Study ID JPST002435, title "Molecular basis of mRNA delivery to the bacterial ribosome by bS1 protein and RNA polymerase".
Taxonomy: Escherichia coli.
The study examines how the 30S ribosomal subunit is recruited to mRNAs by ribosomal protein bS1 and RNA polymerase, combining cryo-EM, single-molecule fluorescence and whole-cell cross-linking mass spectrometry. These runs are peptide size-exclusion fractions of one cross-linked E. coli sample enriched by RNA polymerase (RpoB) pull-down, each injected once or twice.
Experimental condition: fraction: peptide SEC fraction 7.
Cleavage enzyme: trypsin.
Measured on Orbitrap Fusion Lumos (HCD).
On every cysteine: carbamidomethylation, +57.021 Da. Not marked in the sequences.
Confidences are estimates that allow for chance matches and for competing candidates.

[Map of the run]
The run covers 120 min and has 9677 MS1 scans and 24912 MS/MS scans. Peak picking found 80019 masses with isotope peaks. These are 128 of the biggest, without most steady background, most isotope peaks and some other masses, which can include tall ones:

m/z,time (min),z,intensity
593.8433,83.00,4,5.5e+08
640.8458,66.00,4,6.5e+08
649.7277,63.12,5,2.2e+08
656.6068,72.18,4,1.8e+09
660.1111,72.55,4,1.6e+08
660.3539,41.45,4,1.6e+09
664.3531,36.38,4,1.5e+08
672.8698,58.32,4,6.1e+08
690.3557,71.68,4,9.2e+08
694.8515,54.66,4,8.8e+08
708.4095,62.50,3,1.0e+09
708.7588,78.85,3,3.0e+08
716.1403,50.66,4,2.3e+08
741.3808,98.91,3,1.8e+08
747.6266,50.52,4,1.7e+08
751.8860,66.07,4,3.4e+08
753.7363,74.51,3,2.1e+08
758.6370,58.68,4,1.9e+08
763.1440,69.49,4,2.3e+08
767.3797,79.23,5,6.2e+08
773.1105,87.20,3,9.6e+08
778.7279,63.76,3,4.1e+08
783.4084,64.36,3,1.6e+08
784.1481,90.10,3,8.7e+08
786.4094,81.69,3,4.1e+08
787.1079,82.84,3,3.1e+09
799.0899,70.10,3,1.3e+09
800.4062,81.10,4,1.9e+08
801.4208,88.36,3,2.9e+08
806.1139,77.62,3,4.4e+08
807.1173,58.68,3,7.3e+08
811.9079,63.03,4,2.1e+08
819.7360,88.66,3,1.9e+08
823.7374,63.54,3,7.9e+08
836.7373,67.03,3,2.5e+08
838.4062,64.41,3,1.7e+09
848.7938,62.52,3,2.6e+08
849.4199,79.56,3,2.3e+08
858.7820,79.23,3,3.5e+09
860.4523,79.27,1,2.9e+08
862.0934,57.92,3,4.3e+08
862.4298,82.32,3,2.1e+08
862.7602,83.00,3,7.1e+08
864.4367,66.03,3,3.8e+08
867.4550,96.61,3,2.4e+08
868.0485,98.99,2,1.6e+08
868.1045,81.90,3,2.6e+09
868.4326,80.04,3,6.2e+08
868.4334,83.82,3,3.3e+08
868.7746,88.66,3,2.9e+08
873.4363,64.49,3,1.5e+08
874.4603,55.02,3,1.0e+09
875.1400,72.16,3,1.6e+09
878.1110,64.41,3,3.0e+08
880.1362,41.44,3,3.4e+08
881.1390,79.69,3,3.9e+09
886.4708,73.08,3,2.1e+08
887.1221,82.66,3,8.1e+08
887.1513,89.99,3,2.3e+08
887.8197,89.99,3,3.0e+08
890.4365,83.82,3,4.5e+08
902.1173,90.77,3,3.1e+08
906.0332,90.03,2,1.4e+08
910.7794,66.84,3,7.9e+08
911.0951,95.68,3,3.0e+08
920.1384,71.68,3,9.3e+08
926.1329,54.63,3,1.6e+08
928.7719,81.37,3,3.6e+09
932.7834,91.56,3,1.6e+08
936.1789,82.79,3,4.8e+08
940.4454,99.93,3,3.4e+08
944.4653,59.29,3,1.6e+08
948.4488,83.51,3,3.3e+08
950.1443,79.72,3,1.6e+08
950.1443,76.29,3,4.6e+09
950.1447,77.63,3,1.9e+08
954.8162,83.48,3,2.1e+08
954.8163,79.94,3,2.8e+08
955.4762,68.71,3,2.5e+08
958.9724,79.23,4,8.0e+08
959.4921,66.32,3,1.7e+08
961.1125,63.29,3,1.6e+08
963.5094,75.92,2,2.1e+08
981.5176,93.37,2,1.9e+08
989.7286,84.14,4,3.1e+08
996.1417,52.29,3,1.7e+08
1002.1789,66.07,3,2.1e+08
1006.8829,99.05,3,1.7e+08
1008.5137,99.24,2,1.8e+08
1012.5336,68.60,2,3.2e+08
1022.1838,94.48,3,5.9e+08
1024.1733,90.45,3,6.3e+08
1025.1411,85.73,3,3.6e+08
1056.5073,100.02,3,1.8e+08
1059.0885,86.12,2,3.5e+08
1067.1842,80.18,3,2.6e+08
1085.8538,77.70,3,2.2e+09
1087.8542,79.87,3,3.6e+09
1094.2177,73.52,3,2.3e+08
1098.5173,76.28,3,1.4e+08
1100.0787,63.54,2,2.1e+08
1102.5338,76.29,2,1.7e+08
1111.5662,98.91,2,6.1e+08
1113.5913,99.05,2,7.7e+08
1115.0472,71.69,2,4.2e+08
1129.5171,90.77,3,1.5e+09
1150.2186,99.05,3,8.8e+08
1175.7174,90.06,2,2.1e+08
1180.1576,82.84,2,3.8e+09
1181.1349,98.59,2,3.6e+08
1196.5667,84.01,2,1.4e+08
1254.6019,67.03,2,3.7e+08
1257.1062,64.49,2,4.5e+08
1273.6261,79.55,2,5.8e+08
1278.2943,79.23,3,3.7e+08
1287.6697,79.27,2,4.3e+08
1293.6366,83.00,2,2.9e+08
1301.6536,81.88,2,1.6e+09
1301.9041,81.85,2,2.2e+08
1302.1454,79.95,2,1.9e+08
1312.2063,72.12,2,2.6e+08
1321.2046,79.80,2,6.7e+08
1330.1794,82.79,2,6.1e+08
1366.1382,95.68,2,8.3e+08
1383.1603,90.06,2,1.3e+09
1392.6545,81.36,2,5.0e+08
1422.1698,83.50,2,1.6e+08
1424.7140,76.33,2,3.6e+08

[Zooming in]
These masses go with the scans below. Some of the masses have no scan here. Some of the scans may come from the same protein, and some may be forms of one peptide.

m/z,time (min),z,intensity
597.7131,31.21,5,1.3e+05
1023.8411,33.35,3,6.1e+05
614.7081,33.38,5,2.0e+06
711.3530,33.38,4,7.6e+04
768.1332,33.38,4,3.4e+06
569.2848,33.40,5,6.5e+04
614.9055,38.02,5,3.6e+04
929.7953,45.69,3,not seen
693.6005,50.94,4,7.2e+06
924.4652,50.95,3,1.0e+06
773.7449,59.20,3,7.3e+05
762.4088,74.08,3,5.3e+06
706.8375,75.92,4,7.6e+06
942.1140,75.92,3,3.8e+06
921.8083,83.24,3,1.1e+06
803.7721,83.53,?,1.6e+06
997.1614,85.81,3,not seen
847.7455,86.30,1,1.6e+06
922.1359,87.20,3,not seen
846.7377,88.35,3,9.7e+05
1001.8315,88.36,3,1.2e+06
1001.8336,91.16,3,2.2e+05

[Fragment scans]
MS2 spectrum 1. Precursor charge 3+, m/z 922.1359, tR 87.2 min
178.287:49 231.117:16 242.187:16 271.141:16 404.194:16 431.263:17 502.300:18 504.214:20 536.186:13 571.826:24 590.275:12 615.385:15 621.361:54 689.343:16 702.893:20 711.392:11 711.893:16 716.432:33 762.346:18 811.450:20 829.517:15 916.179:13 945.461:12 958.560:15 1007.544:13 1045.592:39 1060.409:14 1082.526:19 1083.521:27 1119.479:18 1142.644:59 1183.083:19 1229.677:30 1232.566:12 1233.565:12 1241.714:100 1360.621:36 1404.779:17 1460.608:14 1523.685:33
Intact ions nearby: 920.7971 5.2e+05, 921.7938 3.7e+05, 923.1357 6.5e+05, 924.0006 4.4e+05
Possible identities: {"GAAGFWVEN[+0.9840]GEIQYPVSEITIAGNLK": "highly likely"}
From: Metalloprotease PmbA (pmbA, P0AFK1)
Peak assignments: 431.263 y4+, 502.300 y5+, 615.385 y6+, 716.432 y7+, 829.517 y8+, 958.560 y9+, 1045.592 y10+, 1241.714 y12+, 621.361 y12++, 1404.779 y13+, 702.893 y13++, 404.194 b5+, 590.275 b6+, 689.343 b7+, 1119.479 b11+, 1232.566 b12+, 1360.621 b13+, 1523.685 b14+, 242.187 y2-H2O+, 1233.565 b12+ 13C

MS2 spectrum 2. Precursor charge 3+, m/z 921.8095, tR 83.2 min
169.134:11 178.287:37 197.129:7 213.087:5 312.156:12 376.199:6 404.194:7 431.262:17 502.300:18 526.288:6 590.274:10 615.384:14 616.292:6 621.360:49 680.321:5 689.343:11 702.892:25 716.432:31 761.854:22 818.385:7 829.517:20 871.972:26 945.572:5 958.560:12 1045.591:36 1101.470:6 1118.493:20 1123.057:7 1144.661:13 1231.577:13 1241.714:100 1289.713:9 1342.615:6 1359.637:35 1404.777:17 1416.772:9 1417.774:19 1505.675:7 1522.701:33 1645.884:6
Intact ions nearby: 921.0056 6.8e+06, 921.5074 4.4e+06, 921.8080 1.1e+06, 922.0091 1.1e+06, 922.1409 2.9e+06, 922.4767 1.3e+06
Against scan 1, the neutral mass is about 0.98 Da lighter. The peaks in common include that scan's y7+, y8+, y9+, y10+, y12+, y12++, y13+ and y13++. Shifted by that mass: that scan's b11+ to 1118.493, b12+ to 1231.577, b13+ to 1359.637, b14+ to 1522.701.
Possible identities: {"GAAGFWVENGEIQYPVSEITIAGNLK": "almost certain"}
From: Metalloprotease PmbA (pmbA, P0AFK1)
Peak assignments: 431.262 y4+, 502.300 y5+, 615.384 y6+, 716.432 y7+, 829.517 y8+, 958.560 y9+, 1045.591 y10+, 1144.661 y11+, 1241.714 y12+, 621.360 y12++, 1404.777 y13+, 702.892 y13++, 404.194 b5+, 590.274 b6+, 689.343 b7+, 818.385 b8+, 1118.493 b11+, 1231.577 b12+, 1359.637 b13+, 1522.701 b14+, 1101.470 b11-NH3+, 1342.615 b13-NH3+, 1505.675 b14-NH3+, 376.199 a5+, 169.134 internal-PV-CO, 197.129 internal-PV, 526.288 internal-PVSEI

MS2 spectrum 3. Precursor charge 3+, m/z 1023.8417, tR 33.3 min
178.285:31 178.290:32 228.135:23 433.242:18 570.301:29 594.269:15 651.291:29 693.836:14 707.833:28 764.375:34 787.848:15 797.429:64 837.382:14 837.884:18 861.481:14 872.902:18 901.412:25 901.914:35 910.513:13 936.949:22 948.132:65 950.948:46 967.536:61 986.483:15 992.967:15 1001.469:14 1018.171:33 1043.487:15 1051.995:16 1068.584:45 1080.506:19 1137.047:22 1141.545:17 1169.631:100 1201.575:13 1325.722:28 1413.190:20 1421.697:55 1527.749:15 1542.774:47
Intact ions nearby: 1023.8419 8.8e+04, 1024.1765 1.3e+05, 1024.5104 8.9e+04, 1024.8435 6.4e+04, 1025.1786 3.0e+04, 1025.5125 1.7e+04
Possible identities: {"INPEANHEHVCLLGCGVTTGIGAVHNTAK": "almost certain"}
From: S-(hydroxymethyl)glutathione dehydrogenase (frmA, P25437)
Peak assignments: 433.242 y4+, 570.301 y5+, 797.429 y8+, 910.513 y9+, 967.536 y10+, 1068.584 y11+, 1169.631 y12+, 1325.722 y14+, 1542.774 y16+, 1421.697 y27++, 948.132 y27+++, 228.135 b2+, 1141.545 b10+, 651.291 b11++, 707.833 b12++, 1527.749 b13+, 764.375 b13++, 872.902 b15++, 901.412 b16++, 950.948 b17++, 1001.469 b18++, 1051.995 b19++, 1080.506 b20++, 1137.047 b21++, 1413.190 y27-NH3++, 992.967 b18-NH3++, 1043.487 b19-NH3++, 1018.171 p-NH3+++, 901.914 b16++ 13C

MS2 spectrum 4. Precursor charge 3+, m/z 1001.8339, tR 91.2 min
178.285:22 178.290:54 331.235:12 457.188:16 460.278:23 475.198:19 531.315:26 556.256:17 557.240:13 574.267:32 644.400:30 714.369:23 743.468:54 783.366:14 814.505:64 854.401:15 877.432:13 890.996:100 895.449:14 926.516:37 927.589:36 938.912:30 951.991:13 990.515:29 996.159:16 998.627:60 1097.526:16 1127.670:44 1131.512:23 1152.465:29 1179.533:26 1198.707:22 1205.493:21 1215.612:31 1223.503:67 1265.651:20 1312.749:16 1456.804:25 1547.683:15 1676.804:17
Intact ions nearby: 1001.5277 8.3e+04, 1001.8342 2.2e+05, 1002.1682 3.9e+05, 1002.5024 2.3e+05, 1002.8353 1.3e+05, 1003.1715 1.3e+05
Possible identities: {"GMNTAVGDEGGYAPNLGSNAEALAVIAE[+14.0157]AVK": "less likely", "GMNTAVGDEGGYAPNLGSNAEALAVIAEAVK[+14.0157]": "less likely"}
From: Enolase (eno, P0A6Q1), if the peptide is right
Peak assignments, assuming the first: 460.278 y4+, 531.315 y5+, 644.400 y6+, 743.468 y7+, 814.505 y8+, 927.589 y9+, 998.627 y10+, 1127.670 y11+, 1198.707 y12+, 1312.749 y13+, 1456.804 y15+, 890.996 y18++, 926.516 y19++, 1215.612 y25++, 475.198 b5+, 574.267 b6+, 1152.465 b12+, 1223.503 b13+, 1547.683 b16+, 457.188 b5-H2O+, 556.256 b6-H2O+, 557.240 b6-NH3+, 1205.493 b13-H2O+, 996.159 p-NH3+++

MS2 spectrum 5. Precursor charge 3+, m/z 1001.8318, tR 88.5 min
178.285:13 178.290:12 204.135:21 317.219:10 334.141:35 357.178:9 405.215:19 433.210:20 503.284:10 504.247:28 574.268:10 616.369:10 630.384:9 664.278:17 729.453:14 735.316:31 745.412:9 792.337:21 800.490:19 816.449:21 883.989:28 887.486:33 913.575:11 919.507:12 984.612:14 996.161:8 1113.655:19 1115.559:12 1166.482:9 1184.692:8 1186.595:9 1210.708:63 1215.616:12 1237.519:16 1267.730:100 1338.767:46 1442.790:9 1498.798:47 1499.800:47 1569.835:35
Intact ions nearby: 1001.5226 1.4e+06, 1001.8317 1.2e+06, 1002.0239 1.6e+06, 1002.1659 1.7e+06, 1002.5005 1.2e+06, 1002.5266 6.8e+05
Possible identities: {"GMNTAVGDE[+14.0157]GGYAPNLGSNAEALAVIAEAVK": "less likely", "GMNTAVGD[+14.0157]EGGYAPNLGSNAEALAVIAEAVK": "less likely"}
From: Enolase (eno, P0A6Q1), if the peptide is right
Peak assignments, assuming the first: 317.219 y3+, 630.384 y6+, 729.453 y7+, 800.490 y8+, 913.575 y9+, 984.612 y10+, 1113.655 y11+, 1184.692 y12+, 1442.790 y15+, 883.989 y18++, 919.507 y19++, 1215.616 y25++, 574.268 b6+, 1166.482 b12+, 1237.519 b13+, 996.161 p-NH3+++

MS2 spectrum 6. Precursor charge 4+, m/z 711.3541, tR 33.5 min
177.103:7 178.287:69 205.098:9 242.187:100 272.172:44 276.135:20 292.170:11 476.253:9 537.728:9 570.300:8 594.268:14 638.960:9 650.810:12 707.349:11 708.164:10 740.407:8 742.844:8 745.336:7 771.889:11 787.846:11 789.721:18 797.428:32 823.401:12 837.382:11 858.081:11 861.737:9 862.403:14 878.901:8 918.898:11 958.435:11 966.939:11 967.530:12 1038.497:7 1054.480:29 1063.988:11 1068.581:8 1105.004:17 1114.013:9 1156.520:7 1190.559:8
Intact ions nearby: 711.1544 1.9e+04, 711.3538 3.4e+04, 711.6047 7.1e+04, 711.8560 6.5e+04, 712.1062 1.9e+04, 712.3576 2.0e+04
Against scan 3, the neutral mass is about 227.12 Da lighter. The two peak together, so the shorter may have broken off the longer in the ion source. The peaks in common include that scan's y5+, y8+, y10+ and y11+. Shifted by that mass, divided by the ion's charge: that scan's b11++ to 537.728 (b9++ here), b12++ to 594.268 (b10++ here), b13++ to 650.810 (b11++ here), b16++ to 787.846 (b14++ here), b17++ to 837.382 (b15++ here).
Possible identities: {"PEANHEHVCLLGCGVTTGIGAVHNTAK": "highly likely"}
From: S-(hydroxymethyl)glutathione dehydrogenase (frmA, P25437)
Peak assignments: 570.300 y5+, 740.407 y7+, 797.428 y8+, 967.530 y10+, 1068.581 y11+, 771.889 y16++, 537.728 b9++, 594.268 b10++, 650.810 b11++, 787.846 b14++, 837.382 b15++, 966.939 b18++, 878.901 b16-H2O++, 958.435 b18-NH3++

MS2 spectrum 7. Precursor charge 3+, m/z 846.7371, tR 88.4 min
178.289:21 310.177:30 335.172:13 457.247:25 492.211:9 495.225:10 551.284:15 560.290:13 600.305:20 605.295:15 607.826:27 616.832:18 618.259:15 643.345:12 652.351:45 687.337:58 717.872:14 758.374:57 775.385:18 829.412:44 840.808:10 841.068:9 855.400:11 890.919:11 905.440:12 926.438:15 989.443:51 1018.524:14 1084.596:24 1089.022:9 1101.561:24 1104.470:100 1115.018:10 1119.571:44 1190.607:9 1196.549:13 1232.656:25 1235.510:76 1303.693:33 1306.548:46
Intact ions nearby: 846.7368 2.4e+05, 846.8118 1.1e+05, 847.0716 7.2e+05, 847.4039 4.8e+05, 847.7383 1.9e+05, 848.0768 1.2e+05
Possible identities: {"AAGYELGKDITLAMDCAASE[+14.0157]FYK": "highly likely"}
From: Enolase (eno, P0A6Q1)
Peak assignments: 310.177 y2+, 457.247 y3+, 600.305 y4+, 687.337 y5+, 758.374 y6+, 829.412 y7+, 989.443 y8+, 495.225 y8++, 1104.470 y9+, 1235.510 y10+, 618.259 y10++, 1306.548 y11+, 492.211 b5+, 605.295 b6+, 905.440 b9+, 1018.524 b10+, 1119.571 b11+, 560.290 b11++, 1232.656 b12+, 616.832 b12++, 1303.693 b13+, 652.351 b13++, 717.872 b14++, 775.385 b15++, 855.400 b16++, 890.919 b17++, 926.438 b18++, 1115.018 b21++, 1196.549 b22++, 1101.561 b11-H2O+, 551.284 b11-H2O++, 607.826 b12-H2O++, 643.345 b13-H2O++, 841.068 p-NH3+++

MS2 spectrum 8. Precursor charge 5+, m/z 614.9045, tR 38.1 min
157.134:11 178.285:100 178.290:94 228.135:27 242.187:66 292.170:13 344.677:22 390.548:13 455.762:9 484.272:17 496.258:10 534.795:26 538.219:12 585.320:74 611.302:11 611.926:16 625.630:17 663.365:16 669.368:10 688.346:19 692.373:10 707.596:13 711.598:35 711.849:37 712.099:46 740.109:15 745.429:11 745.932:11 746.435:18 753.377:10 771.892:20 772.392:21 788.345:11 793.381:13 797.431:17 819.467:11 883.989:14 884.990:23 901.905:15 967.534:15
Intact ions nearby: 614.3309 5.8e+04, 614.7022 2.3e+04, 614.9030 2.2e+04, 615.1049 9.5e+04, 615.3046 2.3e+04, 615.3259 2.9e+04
Compared with scan 3, the neutral mass is about 0.98 Da heavier. The peaks in common include scan 3's b2+, y8+ and y10+. Moved by the same mass, divided by the ion's charge: that scan's b16++ to 901.905.
Possible identities: {"INPEAN[+0.9840]HEHVCLLGCGVTTGIGAVHNTAK": "more likely than not", "IN[+0.9840]PEANHEHVCLLGCGVTTGIGAVHNTAK": "less likely"}
From: S-(hydroxymethyl)glutathione dehydrogenase (frmA, P25437), if the peptide is right
Peak assignments, assuming the first: 669.368 y6+, 797.431 y8+, 455.762 y9++, 967.534 y10+, 484.272 y10++, 534.795 y11++, 585.320 y12++, 390.548 y12+++, 663.365 y14++, 771.892 y16++, 228.135 b2+, 793.381 b14++, 901.905 b16++, 611.302 p-H2O^5, 772.392 y16++ 13C

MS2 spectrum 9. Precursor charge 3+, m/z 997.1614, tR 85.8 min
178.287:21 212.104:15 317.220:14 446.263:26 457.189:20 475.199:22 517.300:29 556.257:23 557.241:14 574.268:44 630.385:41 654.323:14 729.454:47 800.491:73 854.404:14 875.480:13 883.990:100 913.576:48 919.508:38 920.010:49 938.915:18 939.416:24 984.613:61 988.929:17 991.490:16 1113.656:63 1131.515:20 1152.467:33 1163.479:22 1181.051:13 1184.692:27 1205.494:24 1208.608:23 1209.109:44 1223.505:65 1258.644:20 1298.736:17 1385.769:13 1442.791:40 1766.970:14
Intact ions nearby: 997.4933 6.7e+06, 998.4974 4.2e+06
Possible identities: {"GMNTAVGDEGGYAPNLGSNAEALAVIAEAVK": "almost certain"}
From: Enolase (eno, P0A6Q1)
Peak assignments: 317.220 y3+, 446.263 y4+, 517.300 y5+, 630.385 y6+, 729.454 y7+, 800.491 y8+, 913.576 y9+, 984.613 y10+, 1113.656 y11+, 1184.692 y12+, 1298.736 y13+, 1385.769 y14+, 1442.791 y15+, 1766.970 y18+, 883.990 y18++, 919.508 y19++, 1208.608 y25++, 475.199 b5+, 574.268 b6+, 1152.467 b12+, 1223.505 b13+, 875.480 y18-NH3++, 457.189 b5-H2O+, 556.257 b6-H2O+, 557.241 b6-NH3+, 1205.494 b13-H2O+, 991.490 p-NH3+++, 212.104 internal-PN, 920.010 y19++ 13C, 1209.109 y25++ 13C

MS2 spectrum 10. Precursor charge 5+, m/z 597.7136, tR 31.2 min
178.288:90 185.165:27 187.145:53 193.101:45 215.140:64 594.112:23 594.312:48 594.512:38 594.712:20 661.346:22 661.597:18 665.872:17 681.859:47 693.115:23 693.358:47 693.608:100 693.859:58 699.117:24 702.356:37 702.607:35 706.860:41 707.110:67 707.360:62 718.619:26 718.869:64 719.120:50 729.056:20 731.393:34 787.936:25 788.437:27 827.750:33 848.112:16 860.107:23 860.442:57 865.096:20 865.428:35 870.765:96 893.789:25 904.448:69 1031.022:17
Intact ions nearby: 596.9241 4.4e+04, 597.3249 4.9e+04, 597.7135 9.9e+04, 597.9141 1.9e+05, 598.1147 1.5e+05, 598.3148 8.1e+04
Possible identities: unknown

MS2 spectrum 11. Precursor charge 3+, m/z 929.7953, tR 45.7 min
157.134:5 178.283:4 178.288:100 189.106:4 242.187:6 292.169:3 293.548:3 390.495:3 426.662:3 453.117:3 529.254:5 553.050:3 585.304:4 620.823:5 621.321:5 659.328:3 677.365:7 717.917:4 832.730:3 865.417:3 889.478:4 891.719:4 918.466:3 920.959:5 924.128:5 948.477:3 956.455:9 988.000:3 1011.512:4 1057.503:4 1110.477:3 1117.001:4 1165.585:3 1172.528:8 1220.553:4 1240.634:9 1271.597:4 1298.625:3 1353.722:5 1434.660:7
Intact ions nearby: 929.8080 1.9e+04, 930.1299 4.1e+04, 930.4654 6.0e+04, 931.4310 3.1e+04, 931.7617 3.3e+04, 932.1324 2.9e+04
Possible identities: {"IVGIHTEGAYQAIYVDTPGLHM[+15.9949]EEK": "highly likely"}
From: GTPase Era (era, P58070)
Peak assignments: 956.455 y8+, 1057.503 y9+, 529.254 y9++, 1172.528 y10+, 1271.597 y11+, 1434.660 y12+, 585.304 b11++, 1240.634 b12+, 620.823 b12++, 1353.722 b13+, 677.365 b13++, 865.417 y15-NH3++, 242.187 a3+, 924.128 p-NH3+++, 621.321 b12++ 13C

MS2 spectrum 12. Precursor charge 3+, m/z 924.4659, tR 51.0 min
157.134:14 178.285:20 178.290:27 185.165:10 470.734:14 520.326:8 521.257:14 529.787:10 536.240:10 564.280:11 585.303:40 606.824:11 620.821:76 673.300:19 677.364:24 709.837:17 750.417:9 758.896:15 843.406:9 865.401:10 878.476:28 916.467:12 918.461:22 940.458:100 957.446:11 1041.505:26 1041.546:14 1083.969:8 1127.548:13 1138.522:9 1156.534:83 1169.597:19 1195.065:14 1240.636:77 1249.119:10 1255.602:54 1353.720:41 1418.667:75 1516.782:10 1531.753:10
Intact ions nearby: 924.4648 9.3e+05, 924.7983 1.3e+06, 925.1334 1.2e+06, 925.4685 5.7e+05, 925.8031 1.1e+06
Compared with scan 11, the neutral mass is about 15.99 Da lighter. Shared peaks include scan 11's b11++, b12+, b12++, b13+ and b13++. Shifted by that mass, divided by the ion's charge: scan 11's y8+ to 940.458, y9+ to 1041.505, y9++ to 521.257, y10+ to 1156.534, y11+ to 1255.602.
Possible identities: {"IVGIHTEGAYQAIYVDTPGLHMEEK": "almost certain"}
From: GTPase Era (era, P58070)
Peak assignments: 536.240 y4+, 673.300 y5+, 843.406 y7+, 940.458 y8+, 470.734 y8++, 1041.505 y9+, 521.257 y9++, 1156.534 y10+, 1255.602 y11+, 1418.667 y12+, 709.837 y12++, 1531.753 y13+, 1195.065 y21++, 520.326 b5+, 750.417 b7+, 878.476 b9+, 1041.546 b10+, 1169.597 b11+, 585.303 b11++, 1240.636 b12+, 620.821 b12++, 1353.720 b13+, 677.364 b13++, 1516.782 b14+, 758.896 b14++, 916.467 b17++, 1138.522 y10-H2O+, 185.165 a2+, 918.461 p-H2O+++

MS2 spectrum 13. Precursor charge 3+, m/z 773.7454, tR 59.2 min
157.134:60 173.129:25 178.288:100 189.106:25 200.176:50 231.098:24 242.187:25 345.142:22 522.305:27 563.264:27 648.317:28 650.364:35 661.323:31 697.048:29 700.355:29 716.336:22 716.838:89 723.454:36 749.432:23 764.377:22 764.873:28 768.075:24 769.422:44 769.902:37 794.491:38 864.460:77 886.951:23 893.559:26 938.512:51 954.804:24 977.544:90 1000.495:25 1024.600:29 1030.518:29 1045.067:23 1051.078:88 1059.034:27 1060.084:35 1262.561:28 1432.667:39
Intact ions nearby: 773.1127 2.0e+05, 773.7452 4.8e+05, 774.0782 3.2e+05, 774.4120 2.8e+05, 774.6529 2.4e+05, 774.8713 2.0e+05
Possible identities: {"TENVSEHSLQVAMVAHALAAIK": "highly likely"}
From: 5'-deoxynucleotidase YfbR (yfbR, Q8XCV3)
Peak assignments: 723.454 y7+, 794.491 y8+, 893.559 y9+, 1024.600 y10+, 938.512 y18++, 1045.067 y20++, 697.048 y20+++, 231.098 b2+, 345.142 b3+, 563.264 b10++, 648.317 b12++, 1030.518 b20++, 242.187 y2-H2O+, 768.075 p-NH3+++

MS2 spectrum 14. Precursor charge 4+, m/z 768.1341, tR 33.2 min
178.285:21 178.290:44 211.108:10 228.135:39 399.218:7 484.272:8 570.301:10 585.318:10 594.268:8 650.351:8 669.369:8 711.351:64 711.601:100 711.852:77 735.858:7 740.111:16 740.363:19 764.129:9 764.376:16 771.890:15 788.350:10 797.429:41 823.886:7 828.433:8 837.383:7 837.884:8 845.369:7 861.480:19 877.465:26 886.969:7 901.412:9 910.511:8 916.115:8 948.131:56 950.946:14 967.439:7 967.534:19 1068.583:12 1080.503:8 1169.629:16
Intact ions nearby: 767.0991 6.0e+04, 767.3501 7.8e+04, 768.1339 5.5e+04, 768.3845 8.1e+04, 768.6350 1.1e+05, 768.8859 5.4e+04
Same neutral mass as scan 3, at another charge and at about the same time. The peaks in common include scan 3's b20++, y5+, y8+, y9+, y10+, y11+, y12+ and y27+++.
Possible identities: {"INPEANHEHVCLLGCGVTTGIGAVHNTAK": "highly likely"}
From: S-(hydroxymethyl)glutathione dehydrogenase (frmA, P25437)
Peak assignments: 570.301 y5+, 669.369 y6+, 797.429 y8+, 399.218 y8++, 910.511 y9+, 967.534 y10+, 484.272 y10++, 1068.583 y11+, 1169.629 y12+, 585.318 y12++, 771.890 y16++, 828.433 y17++, 948.131 y27+++, 711.351 y27++++, 228.135 b2+, 764.376 b13++, 901.412 b16++, 950.946 b17++, 1080.503 b20++, 211.108 b2-NH3+, 711.601 y27++++ 13C, 711.852 y27++++ 13C2

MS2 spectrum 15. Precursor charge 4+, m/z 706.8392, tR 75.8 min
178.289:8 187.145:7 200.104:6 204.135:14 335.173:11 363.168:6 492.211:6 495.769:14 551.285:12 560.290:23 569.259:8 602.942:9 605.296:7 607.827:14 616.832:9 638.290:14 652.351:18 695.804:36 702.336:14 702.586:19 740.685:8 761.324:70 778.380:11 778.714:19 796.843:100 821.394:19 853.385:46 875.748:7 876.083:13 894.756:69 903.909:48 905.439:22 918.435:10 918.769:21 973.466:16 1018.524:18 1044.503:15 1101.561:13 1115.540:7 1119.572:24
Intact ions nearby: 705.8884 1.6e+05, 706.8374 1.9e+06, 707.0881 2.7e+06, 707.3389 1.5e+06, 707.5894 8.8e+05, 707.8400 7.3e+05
Relative to scan 7, the neutral mass is about 286.14 Da heavier. The peaks in common include scan 7's b5+, b6+, b9+, b10+, b11+, b11++, b12++ and b13++. Moved by the same mass, divided by the ion's charge: scan 7's y5+ to 973.466 (y8+ here), y6+ to 1044.503 (y9+ here), y7+ to 1115.540 (y10+ here), y8++ to 638.290 (y11++ here), y10++ to 761.324 (y13++ here).
Possible identities: {"AAGYELGKDITLAMDCAASEFYKDGK": "almost certain"}
From: Enolase (eno, P0A6Q1)
Peak assignments: 204.135 y2+, 973.466 y8+, 1044.503 y9+, 1115.540 y10+, 638.290 y11++, 695.804 y12++, 761.324 y13++, 796.843 y14++, 853.385 y15++, 569.259 y15+++, 903.909 y16++, 602.942 y16+++, 740.685 y20+++, 778.380 y21+++, 821.394 y22+++, 875.748 y23+++, 894.756 y24+++, 918.435 y25+++, 200.104 b3+, 363.168 b4+, 492.211 b5+, 605.296 b6+, 905.439 b9+, 1018.524 b10+, 1119.572 b11+, 560.290 b11++, 616.832 b12++, 652.351 b13++, 1101.561 b11-H2O+, 551.285 b11-H2O++, 607.827 b12-H2O++, 335.173 a4+, 702.336 p-H2O++++, 702.586 p-NH3++++, 778.714 y21+++ 13C, 876.083 y23+++ 13C, 918.769 y25+++ 13C

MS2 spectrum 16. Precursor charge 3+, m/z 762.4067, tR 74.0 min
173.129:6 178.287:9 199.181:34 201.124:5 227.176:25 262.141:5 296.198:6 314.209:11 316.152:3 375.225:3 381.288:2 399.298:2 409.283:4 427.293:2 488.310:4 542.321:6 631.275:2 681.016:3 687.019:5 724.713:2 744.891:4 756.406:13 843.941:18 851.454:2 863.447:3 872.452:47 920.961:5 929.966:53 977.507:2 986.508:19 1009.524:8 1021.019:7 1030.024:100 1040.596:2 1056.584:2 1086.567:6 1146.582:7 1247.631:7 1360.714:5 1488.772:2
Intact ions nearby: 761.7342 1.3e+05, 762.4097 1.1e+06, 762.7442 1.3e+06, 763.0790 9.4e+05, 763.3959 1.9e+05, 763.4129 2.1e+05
Possible identities: {"LLSLDGPTGALTHGTFTDLLDK": "almost certain"}
From: S-adenosylmethionine:tRNA ribosyltransferase-isomerase (queA, P0A7G0)
Peak assignments: 262.141 y2+, 375.225 y3+, 488.310 y4+, 851.454 y7+, 1009.524 y9+, 1146.582 y10+, 1247.631 y11+, 1360.714 y12+, 1488.772 y14+, 744.891 y14++, 843.941 y16++, 872.452 y17++, 929.966 y18++, 986.508 y19++, 1030.024 y20++, 687.019 y20+++, 1086.567 y21++, 724.713 y21+++, 227.176 b2+, 314.209 b3+, 427.293 b4+, 542.321 b5+, 863.447 y17-H2O++, 920.961 y18-H2O++, 977.507 y19-H2O++, 1021.019 y20-H2O++, 296.198 b3-H2O+, 409.283 b4-H2O+, 199.181 a2+, 399.298 a4+, 756.406 p-H2O+++, 173.129 internal-LS-CO, 201.124 internal-LS, 316.152 internal-SLD

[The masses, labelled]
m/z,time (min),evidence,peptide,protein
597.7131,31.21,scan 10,unlabelled,-
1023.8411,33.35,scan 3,INPEANHEHVCLLGCGVTTGIGAVHNTAK,frmA
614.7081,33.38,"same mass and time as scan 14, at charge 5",INPEANHEHVCLLGCGVTTGIGAVHNTAK,frmA
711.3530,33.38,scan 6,PEANHEHVCLLGCGVTTGIGAVHNTAK,frmA
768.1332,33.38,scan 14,INPEANHEHVCLLGCGVTTGIGAVHNTAK,frmA
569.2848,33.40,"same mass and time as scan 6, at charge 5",PEANHEHVCLLGCGVTTGIGAVHNTAK,frmA
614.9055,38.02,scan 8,INPEAN[+0.9840]HEHVCLLGCGVTTGIGAVHNTAK (uncertain),"frmA, if the peptide is right"
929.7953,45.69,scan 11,IVGIHTEGAYQAIYVDTPGLHM[+15.9949]EEK,era
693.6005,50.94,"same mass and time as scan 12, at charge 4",IVGIHTEGAYQAIYVDTPGLHMEEK,era
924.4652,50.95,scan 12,IVGIHTEGAYQAIYVDTPGLHMEEK,era
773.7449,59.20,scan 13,TENVSEHSLQVAMVAHALAAIK,yfbR
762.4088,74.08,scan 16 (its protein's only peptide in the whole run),LLSLDGPTGALTHGTFTDLLDK,queA (rests on one peptide)
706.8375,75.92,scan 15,AAGYELGKDITLAMDCAASEFYKDGK,eno
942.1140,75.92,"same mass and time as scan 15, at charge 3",AAGYELGKDITLAMDCAASEFYKDGK,eno
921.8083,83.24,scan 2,GAAGFWVENGEIQYPVSEITIAGNLK,pmbA
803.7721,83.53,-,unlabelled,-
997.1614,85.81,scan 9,GMNTAVGDEGGYAPNLGSNAEALAVIAEAVK,eno
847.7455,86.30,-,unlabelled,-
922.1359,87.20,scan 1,GAAGFWVEN[+0.9840]GEIQYPVSEITIAGNLK,pmbA
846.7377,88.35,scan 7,AAGYELGKDITLAMDCAASE[+14.0157]FYK,eno
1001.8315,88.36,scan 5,GMNTAVGDE[+14.0157]GGYAPNLGSNAEALAVIAEAVK (only a guess),"eno, if the peptide is right"
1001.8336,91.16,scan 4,GMNTAVGDEGGYAPNLGSNAEALAVIAE[+14.0157]AVK (only a guess),"eno, if the peptide is right"

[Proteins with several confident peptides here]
- Scans 3, 6 and 14: 2 peptides of S-(hydroxymethyl)glutathione dehydrogenase (frmA, P25437). These scans cover residues 155-183 of its 369 residues. Scan 8 may belong here too.
- Scans 7, 9 and 15: 3 peptides of Enolase (eno, P0A6Q1). These scans cover residues 201-257 of its 432 residues. Scans 4 and 5 may belong here too.